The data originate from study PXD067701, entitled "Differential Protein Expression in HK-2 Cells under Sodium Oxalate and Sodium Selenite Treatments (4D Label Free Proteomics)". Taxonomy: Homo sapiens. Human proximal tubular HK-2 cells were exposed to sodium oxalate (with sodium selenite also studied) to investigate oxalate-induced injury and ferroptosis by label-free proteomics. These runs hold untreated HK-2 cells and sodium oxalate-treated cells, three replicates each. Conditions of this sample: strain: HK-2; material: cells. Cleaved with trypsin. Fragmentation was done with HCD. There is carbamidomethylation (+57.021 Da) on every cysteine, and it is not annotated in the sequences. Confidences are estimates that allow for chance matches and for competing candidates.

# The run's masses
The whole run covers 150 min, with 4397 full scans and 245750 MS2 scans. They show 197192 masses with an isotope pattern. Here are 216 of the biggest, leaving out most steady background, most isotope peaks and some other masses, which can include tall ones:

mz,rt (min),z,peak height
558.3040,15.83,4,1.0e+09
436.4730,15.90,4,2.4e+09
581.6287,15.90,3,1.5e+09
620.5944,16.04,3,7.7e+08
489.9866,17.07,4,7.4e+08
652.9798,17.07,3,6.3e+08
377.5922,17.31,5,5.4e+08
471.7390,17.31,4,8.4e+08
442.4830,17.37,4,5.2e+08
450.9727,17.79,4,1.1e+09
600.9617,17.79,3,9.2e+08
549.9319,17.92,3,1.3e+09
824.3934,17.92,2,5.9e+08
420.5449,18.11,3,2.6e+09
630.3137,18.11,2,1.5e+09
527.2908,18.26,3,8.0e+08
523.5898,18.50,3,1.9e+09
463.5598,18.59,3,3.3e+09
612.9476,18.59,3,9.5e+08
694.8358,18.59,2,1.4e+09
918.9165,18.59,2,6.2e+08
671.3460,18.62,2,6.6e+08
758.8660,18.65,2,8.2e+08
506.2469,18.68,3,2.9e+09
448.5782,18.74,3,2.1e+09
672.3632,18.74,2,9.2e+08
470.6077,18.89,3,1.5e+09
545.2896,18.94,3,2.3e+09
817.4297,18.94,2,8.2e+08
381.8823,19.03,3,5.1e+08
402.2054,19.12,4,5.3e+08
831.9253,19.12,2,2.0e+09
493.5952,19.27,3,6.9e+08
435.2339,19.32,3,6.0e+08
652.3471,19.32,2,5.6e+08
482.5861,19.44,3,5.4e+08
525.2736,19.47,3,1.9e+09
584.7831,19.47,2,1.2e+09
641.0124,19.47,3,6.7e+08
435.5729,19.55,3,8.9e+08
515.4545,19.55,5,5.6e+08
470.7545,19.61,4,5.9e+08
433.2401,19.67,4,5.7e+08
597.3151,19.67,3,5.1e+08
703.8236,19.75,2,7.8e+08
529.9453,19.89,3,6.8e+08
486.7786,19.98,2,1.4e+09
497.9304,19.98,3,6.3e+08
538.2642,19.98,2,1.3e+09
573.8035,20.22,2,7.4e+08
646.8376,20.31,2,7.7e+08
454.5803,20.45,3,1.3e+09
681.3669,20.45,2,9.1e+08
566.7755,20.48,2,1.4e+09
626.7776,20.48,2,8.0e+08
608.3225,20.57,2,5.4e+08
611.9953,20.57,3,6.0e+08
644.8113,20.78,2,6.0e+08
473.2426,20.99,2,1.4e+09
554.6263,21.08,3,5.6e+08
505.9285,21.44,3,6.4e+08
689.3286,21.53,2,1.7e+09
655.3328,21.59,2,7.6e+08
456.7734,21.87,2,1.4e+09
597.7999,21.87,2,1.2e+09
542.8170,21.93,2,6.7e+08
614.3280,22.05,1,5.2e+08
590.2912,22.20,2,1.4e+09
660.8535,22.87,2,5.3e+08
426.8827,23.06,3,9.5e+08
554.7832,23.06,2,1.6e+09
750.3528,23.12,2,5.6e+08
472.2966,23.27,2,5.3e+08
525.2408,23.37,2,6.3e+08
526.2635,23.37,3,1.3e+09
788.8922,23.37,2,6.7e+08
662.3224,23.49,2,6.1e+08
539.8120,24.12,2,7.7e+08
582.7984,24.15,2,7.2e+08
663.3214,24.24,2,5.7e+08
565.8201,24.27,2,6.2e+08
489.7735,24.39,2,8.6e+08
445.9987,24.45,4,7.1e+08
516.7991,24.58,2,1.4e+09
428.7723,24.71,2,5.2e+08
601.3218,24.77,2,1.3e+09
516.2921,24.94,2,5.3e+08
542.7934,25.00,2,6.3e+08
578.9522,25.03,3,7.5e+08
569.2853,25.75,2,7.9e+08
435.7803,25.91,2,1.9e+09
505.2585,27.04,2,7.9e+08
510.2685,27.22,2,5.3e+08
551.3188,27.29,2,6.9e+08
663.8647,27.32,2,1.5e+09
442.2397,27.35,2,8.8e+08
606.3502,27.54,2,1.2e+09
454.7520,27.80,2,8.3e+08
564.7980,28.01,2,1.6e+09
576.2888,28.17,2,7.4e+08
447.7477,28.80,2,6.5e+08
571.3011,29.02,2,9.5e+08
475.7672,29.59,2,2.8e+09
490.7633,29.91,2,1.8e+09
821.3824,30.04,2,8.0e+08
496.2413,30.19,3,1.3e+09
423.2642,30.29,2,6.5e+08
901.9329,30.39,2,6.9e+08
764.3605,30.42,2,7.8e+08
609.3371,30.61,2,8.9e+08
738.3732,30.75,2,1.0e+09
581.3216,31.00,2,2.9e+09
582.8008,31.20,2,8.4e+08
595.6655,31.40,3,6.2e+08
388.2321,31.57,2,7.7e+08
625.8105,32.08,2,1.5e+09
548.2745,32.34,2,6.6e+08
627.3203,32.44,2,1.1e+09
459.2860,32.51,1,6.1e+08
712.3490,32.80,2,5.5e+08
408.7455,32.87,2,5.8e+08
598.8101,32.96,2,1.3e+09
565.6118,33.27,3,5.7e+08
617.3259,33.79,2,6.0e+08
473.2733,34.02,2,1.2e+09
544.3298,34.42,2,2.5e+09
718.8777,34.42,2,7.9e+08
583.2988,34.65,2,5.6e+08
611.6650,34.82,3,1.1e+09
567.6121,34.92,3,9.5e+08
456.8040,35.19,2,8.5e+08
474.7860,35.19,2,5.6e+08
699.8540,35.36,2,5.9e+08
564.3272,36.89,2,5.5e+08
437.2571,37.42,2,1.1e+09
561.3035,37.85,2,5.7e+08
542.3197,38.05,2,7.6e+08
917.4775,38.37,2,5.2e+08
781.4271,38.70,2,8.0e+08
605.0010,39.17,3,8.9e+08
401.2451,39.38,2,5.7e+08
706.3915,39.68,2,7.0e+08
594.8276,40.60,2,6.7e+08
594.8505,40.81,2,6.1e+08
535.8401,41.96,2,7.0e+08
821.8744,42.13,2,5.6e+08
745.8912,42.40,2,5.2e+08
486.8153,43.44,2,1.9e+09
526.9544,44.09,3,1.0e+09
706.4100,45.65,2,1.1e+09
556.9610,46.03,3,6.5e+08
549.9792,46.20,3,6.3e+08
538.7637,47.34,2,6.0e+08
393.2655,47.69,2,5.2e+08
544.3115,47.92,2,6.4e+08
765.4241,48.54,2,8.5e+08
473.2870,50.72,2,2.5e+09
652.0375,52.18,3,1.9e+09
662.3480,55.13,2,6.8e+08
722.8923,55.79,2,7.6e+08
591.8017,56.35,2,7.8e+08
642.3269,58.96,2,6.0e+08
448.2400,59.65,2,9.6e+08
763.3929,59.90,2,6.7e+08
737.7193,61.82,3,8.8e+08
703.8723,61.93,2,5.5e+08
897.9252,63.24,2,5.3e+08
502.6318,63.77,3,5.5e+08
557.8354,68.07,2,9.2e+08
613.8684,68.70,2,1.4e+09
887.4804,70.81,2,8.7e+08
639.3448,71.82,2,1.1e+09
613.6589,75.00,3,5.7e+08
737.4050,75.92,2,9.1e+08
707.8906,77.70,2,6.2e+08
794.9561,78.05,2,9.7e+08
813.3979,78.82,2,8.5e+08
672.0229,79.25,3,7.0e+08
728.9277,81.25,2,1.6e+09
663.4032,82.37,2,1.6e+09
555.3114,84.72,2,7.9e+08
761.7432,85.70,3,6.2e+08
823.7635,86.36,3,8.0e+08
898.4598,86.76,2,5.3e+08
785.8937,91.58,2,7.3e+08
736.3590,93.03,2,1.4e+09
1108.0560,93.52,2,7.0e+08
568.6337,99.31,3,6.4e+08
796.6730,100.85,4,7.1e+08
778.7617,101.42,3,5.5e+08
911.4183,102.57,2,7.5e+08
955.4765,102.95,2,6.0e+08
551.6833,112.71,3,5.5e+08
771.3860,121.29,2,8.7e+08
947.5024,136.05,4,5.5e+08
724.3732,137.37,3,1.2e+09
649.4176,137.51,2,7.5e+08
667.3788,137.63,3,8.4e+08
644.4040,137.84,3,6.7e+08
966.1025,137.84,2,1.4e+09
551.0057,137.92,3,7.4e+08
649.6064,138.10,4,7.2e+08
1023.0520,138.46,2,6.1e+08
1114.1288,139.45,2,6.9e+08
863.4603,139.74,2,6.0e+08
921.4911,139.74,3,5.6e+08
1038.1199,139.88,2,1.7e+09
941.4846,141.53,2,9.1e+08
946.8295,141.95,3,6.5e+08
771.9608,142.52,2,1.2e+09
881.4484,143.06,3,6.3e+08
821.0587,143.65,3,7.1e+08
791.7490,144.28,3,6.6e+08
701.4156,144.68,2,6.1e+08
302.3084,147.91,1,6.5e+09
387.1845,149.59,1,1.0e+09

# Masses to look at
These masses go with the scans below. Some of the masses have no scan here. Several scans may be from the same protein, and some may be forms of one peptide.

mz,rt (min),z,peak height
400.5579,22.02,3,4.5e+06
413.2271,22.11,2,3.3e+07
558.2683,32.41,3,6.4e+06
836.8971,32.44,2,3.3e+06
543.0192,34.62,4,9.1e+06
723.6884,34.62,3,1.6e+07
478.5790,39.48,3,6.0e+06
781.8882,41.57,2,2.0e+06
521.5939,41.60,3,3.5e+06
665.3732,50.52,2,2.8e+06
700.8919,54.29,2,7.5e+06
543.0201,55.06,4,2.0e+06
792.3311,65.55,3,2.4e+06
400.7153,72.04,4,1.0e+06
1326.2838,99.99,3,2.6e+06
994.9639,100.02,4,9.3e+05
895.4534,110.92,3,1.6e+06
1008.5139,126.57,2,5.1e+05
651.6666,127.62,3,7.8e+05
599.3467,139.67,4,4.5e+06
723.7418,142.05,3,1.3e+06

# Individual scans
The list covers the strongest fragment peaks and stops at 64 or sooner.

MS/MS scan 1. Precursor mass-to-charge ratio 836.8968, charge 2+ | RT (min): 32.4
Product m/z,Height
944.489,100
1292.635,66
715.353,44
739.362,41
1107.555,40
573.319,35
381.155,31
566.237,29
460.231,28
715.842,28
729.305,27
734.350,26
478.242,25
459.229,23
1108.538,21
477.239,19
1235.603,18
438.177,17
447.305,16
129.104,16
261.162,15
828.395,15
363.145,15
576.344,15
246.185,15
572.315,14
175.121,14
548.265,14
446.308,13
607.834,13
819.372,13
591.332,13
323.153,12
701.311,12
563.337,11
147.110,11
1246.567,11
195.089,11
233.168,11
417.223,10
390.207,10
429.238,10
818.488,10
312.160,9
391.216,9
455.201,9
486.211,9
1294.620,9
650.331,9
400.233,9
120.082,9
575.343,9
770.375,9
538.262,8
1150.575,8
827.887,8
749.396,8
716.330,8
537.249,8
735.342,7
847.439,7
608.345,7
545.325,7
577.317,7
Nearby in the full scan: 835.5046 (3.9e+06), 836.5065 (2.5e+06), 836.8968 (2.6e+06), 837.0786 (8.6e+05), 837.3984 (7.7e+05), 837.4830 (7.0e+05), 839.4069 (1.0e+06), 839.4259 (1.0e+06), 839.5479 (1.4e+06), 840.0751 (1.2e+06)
Best hit: DQHGQYPIWMNQR - very strong, 99%
What each peak is:
* 944.489 = y7
* 1292.635 = y10
* 715.353 = y11^2+
* 1107.555 = y8
* 381.155 = b3
* 566.237 = b5
* 729.305 = b6
* 734.350 = y5
* 1235.603 = y9
* 438.177 = b4
* 828.395 = prec-17^2+
* 363.145 = b3-18
* 175.121 = y1
* 548.265 = y4
* 701.311 = a6
* 195.089 = int(HG)
* 417.223 = y3
* 770.375 = int(PIWMNQ)
* 827.887 = prec-18^2+
* 847.439 = y6

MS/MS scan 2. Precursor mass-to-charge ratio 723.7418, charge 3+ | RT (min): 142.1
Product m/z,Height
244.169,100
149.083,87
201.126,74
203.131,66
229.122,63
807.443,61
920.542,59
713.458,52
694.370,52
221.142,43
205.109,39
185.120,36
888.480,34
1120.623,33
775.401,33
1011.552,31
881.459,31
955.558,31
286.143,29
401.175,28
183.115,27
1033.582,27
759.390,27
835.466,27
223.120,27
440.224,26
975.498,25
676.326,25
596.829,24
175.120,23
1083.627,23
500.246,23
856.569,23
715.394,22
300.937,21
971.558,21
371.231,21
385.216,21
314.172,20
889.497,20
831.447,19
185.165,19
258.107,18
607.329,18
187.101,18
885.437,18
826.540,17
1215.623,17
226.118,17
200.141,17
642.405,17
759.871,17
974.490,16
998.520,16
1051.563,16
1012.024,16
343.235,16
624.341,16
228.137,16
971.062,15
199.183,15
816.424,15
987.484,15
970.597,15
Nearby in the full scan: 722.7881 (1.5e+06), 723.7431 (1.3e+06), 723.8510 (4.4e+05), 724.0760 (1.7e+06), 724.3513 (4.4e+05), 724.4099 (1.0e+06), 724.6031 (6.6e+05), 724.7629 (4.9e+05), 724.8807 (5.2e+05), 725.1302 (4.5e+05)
Best hit: LDGDVLMKDVQEIATVVVPK - very strong, 99%
What each peak is:
* 244.169 = y2
* 201.126 = a2
* 229.122 = b2
* 713.458 = y7
* 286.143 = b3
* 401.175 = b4
* 835.466 = y15^2+
* 1083.627 = y10
* 371.231 = int(ATVV)
* 314.172 = int(EIA)
* 826.540 = y8
* 1012.024 = b19^2+
* 343.235 = y3
* 987.484 = b9

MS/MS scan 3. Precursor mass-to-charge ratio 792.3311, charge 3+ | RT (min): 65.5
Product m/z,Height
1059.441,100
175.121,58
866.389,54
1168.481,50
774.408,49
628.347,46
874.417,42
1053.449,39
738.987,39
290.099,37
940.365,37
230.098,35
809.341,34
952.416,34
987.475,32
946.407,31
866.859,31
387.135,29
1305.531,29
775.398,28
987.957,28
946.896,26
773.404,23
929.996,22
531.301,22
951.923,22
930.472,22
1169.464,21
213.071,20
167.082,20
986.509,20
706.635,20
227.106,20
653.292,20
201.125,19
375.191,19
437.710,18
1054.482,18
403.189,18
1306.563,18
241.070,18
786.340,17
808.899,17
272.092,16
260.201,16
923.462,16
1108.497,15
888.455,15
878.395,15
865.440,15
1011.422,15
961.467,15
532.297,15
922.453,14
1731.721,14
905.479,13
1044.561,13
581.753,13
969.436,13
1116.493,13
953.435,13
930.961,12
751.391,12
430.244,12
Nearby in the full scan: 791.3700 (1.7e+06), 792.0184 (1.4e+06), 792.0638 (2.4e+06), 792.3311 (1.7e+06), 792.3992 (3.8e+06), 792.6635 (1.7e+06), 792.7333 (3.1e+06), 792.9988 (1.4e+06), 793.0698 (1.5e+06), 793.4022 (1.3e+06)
Best hit: CPPECPESLHDLMCQCWR - strong, 90%
What each peak is:
* 1059.441 = y16^2+
* 175.121 = y1
* 866.389 = y13^2+
* 1168.481 = y8
* 1053.449 = y7
* 738.987 = y17^3+
* 940.365 = y6
* 230.098 = a2
* 809.341 = y12-17^2+
* 946.407 = y14^2+
* 387.135 = int(PEC)
* 1305.531 = y9
* 706.635 = y16^3+
* 1731.721 = y13

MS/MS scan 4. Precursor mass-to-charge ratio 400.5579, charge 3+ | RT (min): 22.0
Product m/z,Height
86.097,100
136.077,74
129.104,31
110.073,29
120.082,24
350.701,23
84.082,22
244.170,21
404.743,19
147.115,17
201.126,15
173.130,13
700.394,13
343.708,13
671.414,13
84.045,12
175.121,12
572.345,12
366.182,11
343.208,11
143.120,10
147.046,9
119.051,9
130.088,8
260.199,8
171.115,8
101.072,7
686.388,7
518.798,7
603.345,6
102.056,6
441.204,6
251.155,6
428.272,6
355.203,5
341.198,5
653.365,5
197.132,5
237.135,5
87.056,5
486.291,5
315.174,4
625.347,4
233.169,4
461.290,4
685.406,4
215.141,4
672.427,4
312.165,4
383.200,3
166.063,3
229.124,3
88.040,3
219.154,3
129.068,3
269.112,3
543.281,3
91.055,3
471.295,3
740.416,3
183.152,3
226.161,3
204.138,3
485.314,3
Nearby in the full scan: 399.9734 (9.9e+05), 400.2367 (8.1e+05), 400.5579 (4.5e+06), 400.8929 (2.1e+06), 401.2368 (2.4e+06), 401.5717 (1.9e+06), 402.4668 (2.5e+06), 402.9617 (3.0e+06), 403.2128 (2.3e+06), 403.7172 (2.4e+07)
Best hit: YDIHVTVQPK - very strong, 99%
What each peak is:
* 86.097 = imm(L/I)
* 136.077 = imm(Y)
* 129.104 = y1-18
* 110.073 = imm(H)
* 84.082 = imm(K-17)
* 244.170 = y2
* 404.743 = y7^2+
* 147.115 = y1
* 201.126 = int(VT)
* 173.130 = int(VT-28)
* 671.414 = y6
* 84.045 = imm(Q-17)
* 572.345 = y5
* 366.182 = int(DIH)
* 130.088 = y1-17
* 101.072 = imm(Q)
* 518.798 = y9^2+
* 251.155 = int(IH)
* 355.203 = y3-17
* 237.135 = int(HV)
* 461.290 = y8^2+
* 88.040 = imm(D)
* 471.295 = y4

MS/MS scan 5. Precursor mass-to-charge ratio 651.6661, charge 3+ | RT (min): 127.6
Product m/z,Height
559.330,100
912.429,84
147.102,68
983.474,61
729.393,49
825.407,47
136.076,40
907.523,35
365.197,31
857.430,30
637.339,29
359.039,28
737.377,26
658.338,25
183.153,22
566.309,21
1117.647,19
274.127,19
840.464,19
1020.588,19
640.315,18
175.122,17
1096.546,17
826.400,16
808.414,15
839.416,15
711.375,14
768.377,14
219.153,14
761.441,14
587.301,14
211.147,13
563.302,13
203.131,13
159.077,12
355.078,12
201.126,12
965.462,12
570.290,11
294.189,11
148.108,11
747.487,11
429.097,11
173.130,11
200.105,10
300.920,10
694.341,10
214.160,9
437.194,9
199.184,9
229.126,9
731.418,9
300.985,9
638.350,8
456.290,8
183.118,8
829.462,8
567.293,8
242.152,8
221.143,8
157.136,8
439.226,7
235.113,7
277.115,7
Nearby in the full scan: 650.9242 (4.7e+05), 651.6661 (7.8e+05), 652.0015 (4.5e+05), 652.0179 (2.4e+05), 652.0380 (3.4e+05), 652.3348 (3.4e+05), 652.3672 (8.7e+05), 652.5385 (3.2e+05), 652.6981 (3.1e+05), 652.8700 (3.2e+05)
Best hit: QLVDMAAQIASGMAYVER - strong, 90%
What each peak is:
* 912.429 = y8
* 983.474 = y9
* 825.407 = y7
* 136.076 = imm(Y)
* 857.430 = b8
* 637.339 = y5
* 658.338 = b6
* 566.309 = y4
* 274.127 = int(MAA)
* 640.315 = b6-18
* 175.122 = y1
* 1096.546 = y10
* 839.416 = b8-18
* 768.377 = y6
* 587.301 = b5
* 965.462 = y9-18
* 214.160 = a2
* 242.152 = b2
* 439.226 = b4-17

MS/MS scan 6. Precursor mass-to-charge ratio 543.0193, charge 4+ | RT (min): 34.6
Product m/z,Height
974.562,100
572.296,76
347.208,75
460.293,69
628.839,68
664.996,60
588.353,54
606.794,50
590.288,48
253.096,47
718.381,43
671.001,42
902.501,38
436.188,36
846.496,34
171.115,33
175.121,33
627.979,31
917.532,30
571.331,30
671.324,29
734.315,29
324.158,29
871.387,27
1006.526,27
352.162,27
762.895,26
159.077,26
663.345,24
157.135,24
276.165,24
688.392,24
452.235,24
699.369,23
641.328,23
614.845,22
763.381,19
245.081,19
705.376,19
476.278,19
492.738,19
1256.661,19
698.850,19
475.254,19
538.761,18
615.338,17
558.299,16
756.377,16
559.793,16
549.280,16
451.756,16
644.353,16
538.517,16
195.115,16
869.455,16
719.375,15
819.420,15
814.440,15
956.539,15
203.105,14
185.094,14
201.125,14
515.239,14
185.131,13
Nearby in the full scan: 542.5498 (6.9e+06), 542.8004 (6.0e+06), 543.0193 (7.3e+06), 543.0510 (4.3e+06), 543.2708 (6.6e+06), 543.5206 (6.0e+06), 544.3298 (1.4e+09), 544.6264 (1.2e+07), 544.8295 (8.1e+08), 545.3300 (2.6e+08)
Best hit: GTEDELDKYSEALKDAQEK - very strong, 99%
What each peak is:
* 590.288 = y5
* 718.381 = y6
* 671.001 = y17^3+
* 902.501 = y8
* 436.188 = b8-17^2+
* 627.979 = y16^3+
* 871.387 = b8-17
* 762.895 = y13^2+
* 159.077 = b2
* 641.328 = y11^2+
* 705.376 = y12^2+
* 475.254 = y4
* 538.761 = prec-17^4+
* 559.793 = y10^2+
* 451.756 = y8^2+
* 538.517 = prec-18^4+
* 819.420 = y14^2+
* 814.440 = y7-17
Likely also present: DHVYLQLHHLPPEQLATR (4+), giving y1 175.121, b2 253.096, y3 347.208, y4 460.293, y5 588.353, b6 756.377, b8 1006.526, b10 1256.661

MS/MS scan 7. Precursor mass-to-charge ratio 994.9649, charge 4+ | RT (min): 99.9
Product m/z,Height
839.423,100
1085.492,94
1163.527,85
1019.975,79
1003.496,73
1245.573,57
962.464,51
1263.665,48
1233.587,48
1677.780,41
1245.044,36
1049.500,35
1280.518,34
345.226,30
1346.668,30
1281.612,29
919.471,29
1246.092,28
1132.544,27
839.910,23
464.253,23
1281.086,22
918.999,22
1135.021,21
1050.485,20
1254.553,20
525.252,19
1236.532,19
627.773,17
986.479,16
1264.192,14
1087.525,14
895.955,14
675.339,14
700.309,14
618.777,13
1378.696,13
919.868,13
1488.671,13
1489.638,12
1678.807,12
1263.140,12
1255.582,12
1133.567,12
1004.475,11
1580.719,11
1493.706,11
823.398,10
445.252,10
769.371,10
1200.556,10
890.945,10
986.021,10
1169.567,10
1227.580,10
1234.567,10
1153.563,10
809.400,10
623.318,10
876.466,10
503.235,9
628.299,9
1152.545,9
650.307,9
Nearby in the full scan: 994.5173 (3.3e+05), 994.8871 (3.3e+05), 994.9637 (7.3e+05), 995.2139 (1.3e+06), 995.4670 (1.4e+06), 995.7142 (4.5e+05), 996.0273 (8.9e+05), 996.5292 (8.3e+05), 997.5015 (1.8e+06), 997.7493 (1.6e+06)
Best hit: LSGNMFSTGSGNTYAYGVMDSGYRPNLSPEEAYDLGR - strong, 90%
What each peak is:
* 1085.492 = y19^2+
* 1163.527 = y21^2+
* 1019.975 = y18^2+
* 962.464 = y17^2+
* 1049.500 = y9
* 345.226 = y3
* 1135.021 = y20^2+
* 1254.553 = b13
* 525.252 = y9^2+
* 1236.532 = b13-18
* 1488.671 = b15
* 1489.638 = y27-17^2+
* 823.398 = y7
* 623.318 = y5
* 503.235 = b5
* 650.307 = b6

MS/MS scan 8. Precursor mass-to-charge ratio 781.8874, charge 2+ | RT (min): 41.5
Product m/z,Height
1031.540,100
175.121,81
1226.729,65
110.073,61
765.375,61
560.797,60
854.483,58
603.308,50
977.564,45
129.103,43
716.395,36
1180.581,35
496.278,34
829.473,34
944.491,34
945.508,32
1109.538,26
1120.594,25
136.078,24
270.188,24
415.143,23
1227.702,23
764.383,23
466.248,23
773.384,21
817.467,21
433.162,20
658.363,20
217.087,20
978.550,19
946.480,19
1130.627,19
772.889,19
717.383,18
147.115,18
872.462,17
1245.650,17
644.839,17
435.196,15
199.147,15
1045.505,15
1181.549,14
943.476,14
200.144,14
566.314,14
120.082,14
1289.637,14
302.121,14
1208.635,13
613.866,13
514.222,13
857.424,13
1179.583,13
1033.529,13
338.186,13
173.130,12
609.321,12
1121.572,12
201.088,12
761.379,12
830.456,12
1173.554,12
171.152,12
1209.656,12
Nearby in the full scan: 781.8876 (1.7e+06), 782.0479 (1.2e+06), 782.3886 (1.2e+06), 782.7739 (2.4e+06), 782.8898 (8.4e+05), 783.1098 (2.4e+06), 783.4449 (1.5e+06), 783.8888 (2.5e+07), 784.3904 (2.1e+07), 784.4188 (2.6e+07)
Best hit: ESTDVSDLLHQYR - very strong, 99%
What each peak is:
* 1031.540 = y8
* 175.121 = y1
* 110.073 = imm(H)
* 603.308 = y4
* 716.395 = y5
* 829.473 = y6
* 136.078 = imm(Y)
* 466.248 = y3
* 433.162 = b4
* 217.087 = b2
* 514.222 = b5-18
* 338.186 = y2

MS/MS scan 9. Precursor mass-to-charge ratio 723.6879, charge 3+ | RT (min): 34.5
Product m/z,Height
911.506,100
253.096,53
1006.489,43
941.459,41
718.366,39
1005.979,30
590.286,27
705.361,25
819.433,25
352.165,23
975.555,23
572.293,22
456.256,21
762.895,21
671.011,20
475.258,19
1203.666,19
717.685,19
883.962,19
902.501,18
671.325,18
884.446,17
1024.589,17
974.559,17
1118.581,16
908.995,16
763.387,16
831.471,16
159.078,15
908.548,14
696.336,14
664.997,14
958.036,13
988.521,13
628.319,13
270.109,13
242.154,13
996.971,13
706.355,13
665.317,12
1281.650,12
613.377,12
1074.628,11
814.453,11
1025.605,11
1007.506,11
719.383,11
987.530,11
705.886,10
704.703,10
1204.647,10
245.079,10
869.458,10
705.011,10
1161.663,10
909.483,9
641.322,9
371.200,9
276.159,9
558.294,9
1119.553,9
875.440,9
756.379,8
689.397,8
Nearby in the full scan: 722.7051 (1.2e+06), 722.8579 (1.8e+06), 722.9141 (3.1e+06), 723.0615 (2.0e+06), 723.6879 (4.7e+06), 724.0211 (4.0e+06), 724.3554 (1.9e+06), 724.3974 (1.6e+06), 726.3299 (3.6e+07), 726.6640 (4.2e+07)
The same neutral mass as scan 6, in a different charge state and at about the same time. Shared peaks include scan 6's y4, y5, y6, y8, y11^2+, y12^2+, y13^2+ and y14^2+.
Best hit: GTEDELDKYSEALKDAQEK - very strong, 99%
What each peak is:
* 1006.489 = y17^2+ isotope
* 941.459 = y16^2+
* 718.366 = y6
* 1005.979 = y17^2+
* 590.286 = y5
* 705.361 = y12^2+
* 819.433 = y14^2+
* 762.895 = y13^2+
* 475.258 = y4
* 717.685 = prec-18^3+
* 883.962 = y15^2+
* 902.501 = y8
* 1118.581 = y10
* 831.471 = y7
* 159.078 = b2
* 270.109 = b3-18
* 996.971 = y17-18^2+
* 1281.650 = y11
* 814.453 = y7-17
* 641.322 = y11^2+
* 276.159 = y2
* 875.440 = y15-17^2+

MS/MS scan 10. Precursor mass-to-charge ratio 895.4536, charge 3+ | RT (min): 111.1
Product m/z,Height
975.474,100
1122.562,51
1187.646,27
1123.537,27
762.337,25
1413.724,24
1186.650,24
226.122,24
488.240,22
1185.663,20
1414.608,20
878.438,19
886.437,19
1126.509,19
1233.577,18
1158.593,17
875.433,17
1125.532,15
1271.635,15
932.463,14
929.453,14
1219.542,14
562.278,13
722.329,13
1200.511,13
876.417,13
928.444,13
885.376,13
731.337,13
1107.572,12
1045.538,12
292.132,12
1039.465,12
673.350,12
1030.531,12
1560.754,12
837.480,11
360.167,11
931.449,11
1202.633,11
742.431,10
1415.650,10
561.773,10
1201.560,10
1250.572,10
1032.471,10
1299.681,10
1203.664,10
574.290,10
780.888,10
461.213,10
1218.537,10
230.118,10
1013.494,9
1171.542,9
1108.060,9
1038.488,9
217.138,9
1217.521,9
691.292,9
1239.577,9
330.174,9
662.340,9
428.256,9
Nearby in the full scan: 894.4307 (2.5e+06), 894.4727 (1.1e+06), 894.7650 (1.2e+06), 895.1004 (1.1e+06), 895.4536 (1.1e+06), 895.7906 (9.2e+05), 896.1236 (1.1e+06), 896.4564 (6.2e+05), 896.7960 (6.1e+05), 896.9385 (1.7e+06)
Best hit: LMSELVSNGVQIYQFPTDDDTIAK - strong, 90%
What each peak is:
* 975.474 = y9
* 1122.562 = y10
* 488.240 = y9^2+
* 1233.577 = y11-17
* 1158.593 = b11
* 562.278 = y10^2+ isotope
* 673.350 = b6
* 1030.531 = b10
* 931.449 = b9
* 561.773 = y10^2+
* 1250.572 = y11
* 574.290 = b5
* 461.213 = b4
* 1013.494 = b10-17
* 217.138 = a2
* 662.340 = y6

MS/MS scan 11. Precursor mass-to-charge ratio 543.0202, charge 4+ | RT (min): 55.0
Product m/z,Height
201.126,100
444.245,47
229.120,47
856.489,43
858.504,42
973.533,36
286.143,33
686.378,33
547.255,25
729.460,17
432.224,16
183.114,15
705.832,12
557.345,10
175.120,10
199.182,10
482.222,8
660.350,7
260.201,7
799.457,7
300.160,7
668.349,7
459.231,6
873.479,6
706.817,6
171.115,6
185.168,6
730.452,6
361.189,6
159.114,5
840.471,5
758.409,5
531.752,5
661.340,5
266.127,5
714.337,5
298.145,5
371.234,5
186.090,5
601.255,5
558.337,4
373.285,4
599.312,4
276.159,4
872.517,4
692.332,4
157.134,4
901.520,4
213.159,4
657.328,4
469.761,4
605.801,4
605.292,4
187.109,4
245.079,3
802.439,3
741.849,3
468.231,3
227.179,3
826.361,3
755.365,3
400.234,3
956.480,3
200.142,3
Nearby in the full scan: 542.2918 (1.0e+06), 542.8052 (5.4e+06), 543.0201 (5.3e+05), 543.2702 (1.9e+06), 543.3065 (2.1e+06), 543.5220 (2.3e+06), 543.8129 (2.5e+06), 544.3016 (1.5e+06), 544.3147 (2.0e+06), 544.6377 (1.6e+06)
Best hit: HQGFMPGAHVFSGGVLDAADR - strong, 90%
What each peak is:
* 547.255 = y5
* 432.224 = y4
* 705.832 = b14^2+
* 175.120 = y1
* 482.222 = b9^2+
* 660.350 = y6
* 361.189 = y3
* 531.752 = b10^2+
* 266.127 = b2
* 601.255 = b5
* 605.292 = b11^2+
* 826.361 = b8
* 755.365 = b15^2+

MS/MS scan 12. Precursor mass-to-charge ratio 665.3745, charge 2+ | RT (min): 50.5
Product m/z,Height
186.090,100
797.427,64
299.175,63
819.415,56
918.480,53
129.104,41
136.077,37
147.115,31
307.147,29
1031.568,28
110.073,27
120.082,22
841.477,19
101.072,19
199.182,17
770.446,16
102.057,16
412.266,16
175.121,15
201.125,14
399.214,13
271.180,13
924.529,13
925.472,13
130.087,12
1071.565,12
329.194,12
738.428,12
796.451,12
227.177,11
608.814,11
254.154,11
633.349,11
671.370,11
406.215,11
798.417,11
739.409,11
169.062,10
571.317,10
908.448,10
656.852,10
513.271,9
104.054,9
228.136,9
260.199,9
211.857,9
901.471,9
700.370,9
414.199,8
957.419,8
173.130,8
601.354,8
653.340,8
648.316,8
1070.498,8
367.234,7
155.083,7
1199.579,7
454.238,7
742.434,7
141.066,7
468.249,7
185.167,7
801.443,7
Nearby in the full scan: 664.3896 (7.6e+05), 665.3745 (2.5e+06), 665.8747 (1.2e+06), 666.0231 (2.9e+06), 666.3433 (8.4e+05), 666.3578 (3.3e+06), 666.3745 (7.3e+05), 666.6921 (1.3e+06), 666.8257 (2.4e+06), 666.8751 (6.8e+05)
Best hit: ANILVGENLVCK - very strong, 99%
What each peak is:
* 186.090 = b2
* 299.175 = b3
* 819.415 = y7
* 918.480 = y8
* 129.104 = y1-18
* 147.115 = y1
* 307.147 = y2
* 1031.568 = y9
* 102.057 = imm(E)
* 412.266 = b4
* 271.180 = a3
* 924.529 = b9
* 130.087 = y1-17
* 633.349 = y5
* 406.215 = y3
* 169.062 = b2-17
* 656.852 = prec-17^2+

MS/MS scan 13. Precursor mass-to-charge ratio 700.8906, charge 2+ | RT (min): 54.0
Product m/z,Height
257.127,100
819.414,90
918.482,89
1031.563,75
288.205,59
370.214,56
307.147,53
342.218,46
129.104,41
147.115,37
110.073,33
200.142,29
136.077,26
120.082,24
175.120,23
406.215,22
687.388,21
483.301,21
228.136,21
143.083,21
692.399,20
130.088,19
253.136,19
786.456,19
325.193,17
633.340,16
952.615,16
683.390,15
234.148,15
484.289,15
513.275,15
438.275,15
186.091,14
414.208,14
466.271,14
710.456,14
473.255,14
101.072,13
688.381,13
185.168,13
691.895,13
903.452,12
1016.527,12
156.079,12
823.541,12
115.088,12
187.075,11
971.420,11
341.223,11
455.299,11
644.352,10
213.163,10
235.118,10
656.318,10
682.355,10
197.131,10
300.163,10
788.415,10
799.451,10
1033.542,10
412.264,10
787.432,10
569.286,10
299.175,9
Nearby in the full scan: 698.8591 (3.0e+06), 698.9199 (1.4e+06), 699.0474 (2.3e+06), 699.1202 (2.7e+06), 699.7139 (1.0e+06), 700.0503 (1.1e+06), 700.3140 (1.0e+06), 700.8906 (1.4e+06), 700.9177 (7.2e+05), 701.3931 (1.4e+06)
Relative to scan 12, this peptide measures about 71.03 Da heavier. The peaks in common include that scan's y1, y2, y3, y5, y7, y8 and y9. Shifted by that mass: that scan's b2 to 257.127 (b3 here), b3 to 370.214 (b4 here), b4 to 483.301 (b5 here).
Best hit: AANILVGENLVCK - very strong, 99%
What each peak is:
* 257.127 = b3
* 819.414 = y7
* 918.482 = y8
* 1031.563 = y9
* 370.214 = b4
* 307.147 = y2
* 342.218 = a4
* 129.104 = y1-18
* 147.115 = y1
* 200.142 = int(NI-28)
* 406.215 = y3
* 483.301 = b5
* 228.136 = int(NI)
* 143.083 = b2
* 692.399 = prec-18^2+ isotope
* 130.088 = y1-17
* 633.340 = y5
* 186.091 = int(AN)
* 466.271 = b5-17
* 185.168 = int(LV-28)
* 691.895 = prec-18^2+
* 115.088 = a2
* 187.075 = int(GE)
* 341.223 = int(NIL)
* 455.299 = a5
* 213.163 = int(LV)
* 299.175 = int(ANI)

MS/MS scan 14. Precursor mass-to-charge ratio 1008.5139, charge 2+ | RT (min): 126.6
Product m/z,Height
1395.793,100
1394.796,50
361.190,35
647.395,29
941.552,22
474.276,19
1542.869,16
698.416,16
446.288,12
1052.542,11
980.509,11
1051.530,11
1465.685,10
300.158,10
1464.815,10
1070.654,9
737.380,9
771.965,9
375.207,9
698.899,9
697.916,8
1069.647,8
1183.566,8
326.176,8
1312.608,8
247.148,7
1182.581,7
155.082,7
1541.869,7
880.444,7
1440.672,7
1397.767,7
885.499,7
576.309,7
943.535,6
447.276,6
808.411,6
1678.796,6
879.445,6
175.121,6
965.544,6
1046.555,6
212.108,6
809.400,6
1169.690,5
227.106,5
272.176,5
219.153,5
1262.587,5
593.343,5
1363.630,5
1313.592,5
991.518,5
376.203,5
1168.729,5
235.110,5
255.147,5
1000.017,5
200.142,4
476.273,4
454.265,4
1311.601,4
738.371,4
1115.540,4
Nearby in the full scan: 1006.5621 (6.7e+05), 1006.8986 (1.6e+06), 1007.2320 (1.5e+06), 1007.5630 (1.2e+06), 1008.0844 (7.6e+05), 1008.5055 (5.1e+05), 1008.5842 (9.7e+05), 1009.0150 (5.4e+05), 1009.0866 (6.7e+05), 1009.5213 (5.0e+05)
Best hit: GPLAGGVTTFVALYDYESR - weak, 45%
What each peak is:
* 155.082 = b2
* 175.121 = y1
* 1262.587 = y10
* 1363.630 = y11
* 1115.540 = y9

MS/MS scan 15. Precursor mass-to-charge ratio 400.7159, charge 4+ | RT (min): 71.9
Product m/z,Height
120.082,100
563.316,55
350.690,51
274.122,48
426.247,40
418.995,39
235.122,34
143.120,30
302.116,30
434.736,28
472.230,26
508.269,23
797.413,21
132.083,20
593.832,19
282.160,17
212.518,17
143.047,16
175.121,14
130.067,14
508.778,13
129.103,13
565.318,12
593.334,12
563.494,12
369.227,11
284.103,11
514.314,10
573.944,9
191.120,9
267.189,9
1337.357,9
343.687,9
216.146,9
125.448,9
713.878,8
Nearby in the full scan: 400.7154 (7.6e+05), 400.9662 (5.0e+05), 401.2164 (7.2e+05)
Best hit: DWLGLFAPHHGPPR - very strong, 99%
What each peak is:
* 120.082 = imm(F)
* 563.316 = y5
* 350.690 = y6^2+
* 274.122 = a2
* 426.247 = y4
* 235.122 = int(PH)
* 302.116 = b2
* 434.736 = y8^2+
* 472.230 = b4
* 508.269 = y9^2+
* 797.413 = y7
* 282.160 = y5^2+
* 175.121 = y1
* 593.334 = y11^2+
* 369.227 = y3
* 284.103 = b2-18

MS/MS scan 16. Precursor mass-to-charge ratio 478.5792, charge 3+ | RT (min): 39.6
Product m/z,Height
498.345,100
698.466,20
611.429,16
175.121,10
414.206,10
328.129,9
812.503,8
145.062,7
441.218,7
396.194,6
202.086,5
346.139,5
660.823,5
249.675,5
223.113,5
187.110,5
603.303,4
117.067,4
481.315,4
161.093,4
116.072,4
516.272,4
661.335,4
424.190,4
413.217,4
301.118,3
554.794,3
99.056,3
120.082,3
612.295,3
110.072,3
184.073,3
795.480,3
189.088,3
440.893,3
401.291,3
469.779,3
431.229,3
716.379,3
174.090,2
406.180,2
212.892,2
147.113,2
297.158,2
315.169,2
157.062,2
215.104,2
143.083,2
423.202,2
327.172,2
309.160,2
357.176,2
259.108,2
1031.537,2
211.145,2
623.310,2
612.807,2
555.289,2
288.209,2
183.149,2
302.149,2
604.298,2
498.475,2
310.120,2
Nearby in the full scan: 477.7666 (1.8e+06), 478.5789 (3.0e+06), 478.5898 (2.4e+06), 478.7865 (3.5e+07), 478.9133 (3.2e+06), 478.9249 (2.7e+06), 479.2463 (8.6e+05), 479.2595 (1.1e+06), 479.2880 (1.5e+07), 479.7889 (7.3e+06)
Best hit: STDVSDLLHQYR - weak, 45%
What each peak is:
* 175.121 = y1
* 603.303 = y4
* 161.093 = a2
* 516.272 = y8^2+
* 110.072 = imm(H)
* 189.088 = b2
* 716.379 = y5
* 1031.537 = y8
* 623.310 = y10^2+
* 302.149 = y4^2+

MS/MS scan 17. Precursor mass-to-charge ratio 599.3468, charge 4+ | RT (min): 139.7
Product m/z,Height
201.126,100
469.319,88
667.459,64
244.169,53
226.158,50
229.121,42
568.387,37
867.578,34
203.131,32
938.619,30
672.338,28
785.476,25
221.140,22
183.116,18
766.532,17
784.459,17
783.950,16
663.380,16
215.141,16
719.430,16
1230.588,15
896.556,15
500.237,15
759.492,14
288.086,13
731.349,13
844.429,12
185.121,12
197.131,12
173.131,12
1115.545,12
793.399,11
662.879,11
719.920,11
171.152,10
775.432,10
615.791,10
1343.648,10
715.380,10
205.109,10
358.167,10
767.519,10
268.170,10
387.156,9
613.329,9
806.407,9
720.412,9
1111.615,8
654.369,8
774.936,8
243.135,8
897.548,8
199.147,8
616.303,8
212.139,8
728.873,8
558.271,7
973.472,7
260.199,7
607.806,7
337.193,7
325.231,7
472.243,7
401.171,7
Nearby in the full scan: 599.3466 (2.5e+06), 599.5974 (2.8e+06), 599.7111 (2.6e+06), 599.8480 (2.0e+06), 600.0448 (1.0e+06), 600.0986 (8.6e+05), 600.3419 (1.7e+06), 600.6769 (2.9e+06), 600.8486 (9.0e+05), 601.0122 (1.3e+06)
Against scan 2, the neutral mass is about 225.15 Da heavier. Recurring here: that scan's b2, b4 and y2. Moved by the same mass: that scan's y3 to 568.387 (y5 here), y7 to 938.619 (y9 here).
Best hit: LDGDVLMKDVQEIATVVVPKPK - very strong, 99%
What each peak is:
* 201.126 = a2
* 469.319 = y4
* 667.459 = y6
* 244.169 = y2
* 226.158 = y2-18
* 229.121 = b2
* 568.387 = y5
* 867.578 = y8
* 938.619 = y9
* 672.338 = b12^2+
* 766.532 = y7
* 215.141 = int(EI-28)
* 500.237 = b5
* 288.086 = int(DGD)
* 197.131 = int(VP)
* 171.152 = int(VV-28)
* 1343.648 = b12
* 387.156 = int(DGDV)
* 613.329 = b6
* 806.407 = b15-17^2+
* 243.135 = int(EI)
* 199.147 = int(VV)
* 728.873 = b13^2+
* 607.806 = b11^2+
* 472.243 = a5
* 401.171 = b4

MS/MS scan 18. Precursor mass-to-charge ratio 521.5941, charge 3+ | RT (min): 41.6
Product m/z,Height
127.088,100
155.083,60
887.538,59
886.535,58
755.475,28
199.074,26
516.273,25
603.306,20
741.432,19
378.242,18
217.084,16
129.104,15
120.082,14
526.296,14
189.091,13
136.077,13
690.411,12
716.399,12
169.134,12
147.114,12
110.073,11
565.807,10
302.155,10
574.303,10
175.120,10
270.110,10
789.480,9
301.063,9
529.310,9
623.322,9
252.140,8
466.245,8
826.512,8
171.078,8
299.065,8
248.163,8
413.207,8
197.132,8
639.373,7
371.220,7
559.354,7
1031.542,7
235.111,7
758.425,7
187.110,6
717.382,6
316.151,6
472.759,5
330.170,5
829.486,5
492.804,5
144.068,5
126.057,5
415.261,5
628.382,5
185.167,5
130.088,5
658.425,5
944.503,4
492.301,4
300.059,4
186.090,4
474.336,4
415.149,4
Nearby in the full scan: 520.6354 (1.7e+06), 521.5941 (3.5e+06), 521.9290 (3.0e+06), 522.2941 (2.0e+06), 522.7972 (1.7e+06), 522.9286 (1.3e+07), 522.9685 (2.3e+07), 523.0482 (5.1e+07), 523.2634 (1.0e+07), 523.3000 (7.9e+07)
Same neutral mass as scan 8, in a different charge state and at about the same time. The peaks in common include scan 8's b2, y1, y3, y4, y5 and y8.
Best hit: ESTDVSDLLHQYR - very strong, 99%
What each peak is:
* 199.074 = b2-18
* 516.273 = y8^2+
* 603.306 = y4
* 217.084 = b2
* 189.091 = a2
* 136.077 = imm(Y)
* 716.399 = y5
* 110.073 = imm(H)
* 565.807 = y9^2+
* 302.155 = y4^2+
* 175.120 = y1
* 623.322 = y10^2+
* 466.245 = y3
* 1031.542 = y8
* 316.151 = int(TDV)
* 472.759 = y7^2+
* 944.503 = y7
* 492.301 = int(LLHQ)
* 415.149 = b4-18

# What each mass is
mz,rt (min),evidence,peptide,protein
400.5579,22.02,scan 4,YDIHVTVQPK,NUDT19
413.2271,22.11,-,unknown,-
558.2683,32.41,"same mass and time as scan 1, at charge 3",DQHGQYPIWMNQR,LLPH
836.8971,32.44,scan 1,DQHGQYPIWMNQR,LLPH
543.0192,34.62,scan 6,GTEDELDKYSEALKDAQEK,TPM1 (or a close relative)
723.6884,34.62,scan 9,GTEDELDKYSEALKDAQEK,TPM1 (or a close relative)
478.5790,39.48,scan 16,STDVSDLLHQYR (only a guess),"PSMB8, if the peptide is right"
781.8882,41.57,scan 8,ESTDVSDLLHQYR,PSMB8
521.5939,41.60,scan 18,ESTDVSDLLHQYR,PSMB8
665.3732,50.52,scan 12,ANILVGENLVCK,SRC (or a close relative)
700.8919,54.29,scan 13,AANILVGENLVCK,SRC (or a close relative)
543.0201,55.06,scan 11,HQGFMPGAHVFSGGVLDAADR,NUDT19
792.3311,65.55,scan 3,CPPECPESLHDLMCQCWR,SRC
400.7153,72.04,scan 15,DWLGLFAPHHGPPR,NUDT19
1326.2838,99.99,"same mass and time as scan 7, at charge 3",LSGNMFSTGSGNTYAYGVMDSGYRPNLSPEEAYDLGR,PSMB8
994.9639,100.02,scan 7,LSGNMFSTGSGNTYAYGVMDSGYRPNLSPEEAYDLGR,PSMB8
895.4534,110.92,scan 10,LMSELVSNGVQIYQFPTDDDTIAK,SEPTIN10
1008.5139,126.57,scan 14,GPLAGGVTTFVALYDYESR (only a guess),"SRC, if the peptide is right"
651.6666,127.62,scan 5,QLVDMAAQIASGMAYVER,SRC
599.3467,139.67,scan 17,LDGDVLMKDVQEIATVVVPKPK,LLPH
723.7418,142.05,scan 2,LDGDVLMKDVQEIATVVVPK,LLPH

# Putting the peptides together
- Scans 1, 2 and 17: 3 peptides of Protein LLP homolog (LLPH, Q9BRT6). These scans cover residues 35-56 and 88-100 of its 129 residues.
- Scans 3, 5, 12 and 13: 4 peptides of Proto-oncogene tyrosine-protein kinase Src (SRC, P12931). These scans cover residues 365-382, 392-404 and 486-503 of its 536 residues. 2 of the peptides could also come from a close relative. Scan 14 may belong here too.
- Scans 4, 11 and 15: 3 peptides of Acyl-coenzyme A diphosphatase NUDT19 (NUDT19, A8MXV4). These scans cover residues 52-72, 75-88 and 350-359 of its 375 residues.
- Scans 7, 8 and 18: 2 peptides of Proteasome subunit beta type-8 (PSMB8, P28062). These scans cover residues 193-229 and 260-272 of its 276 residues. Scan 16 may belong here too.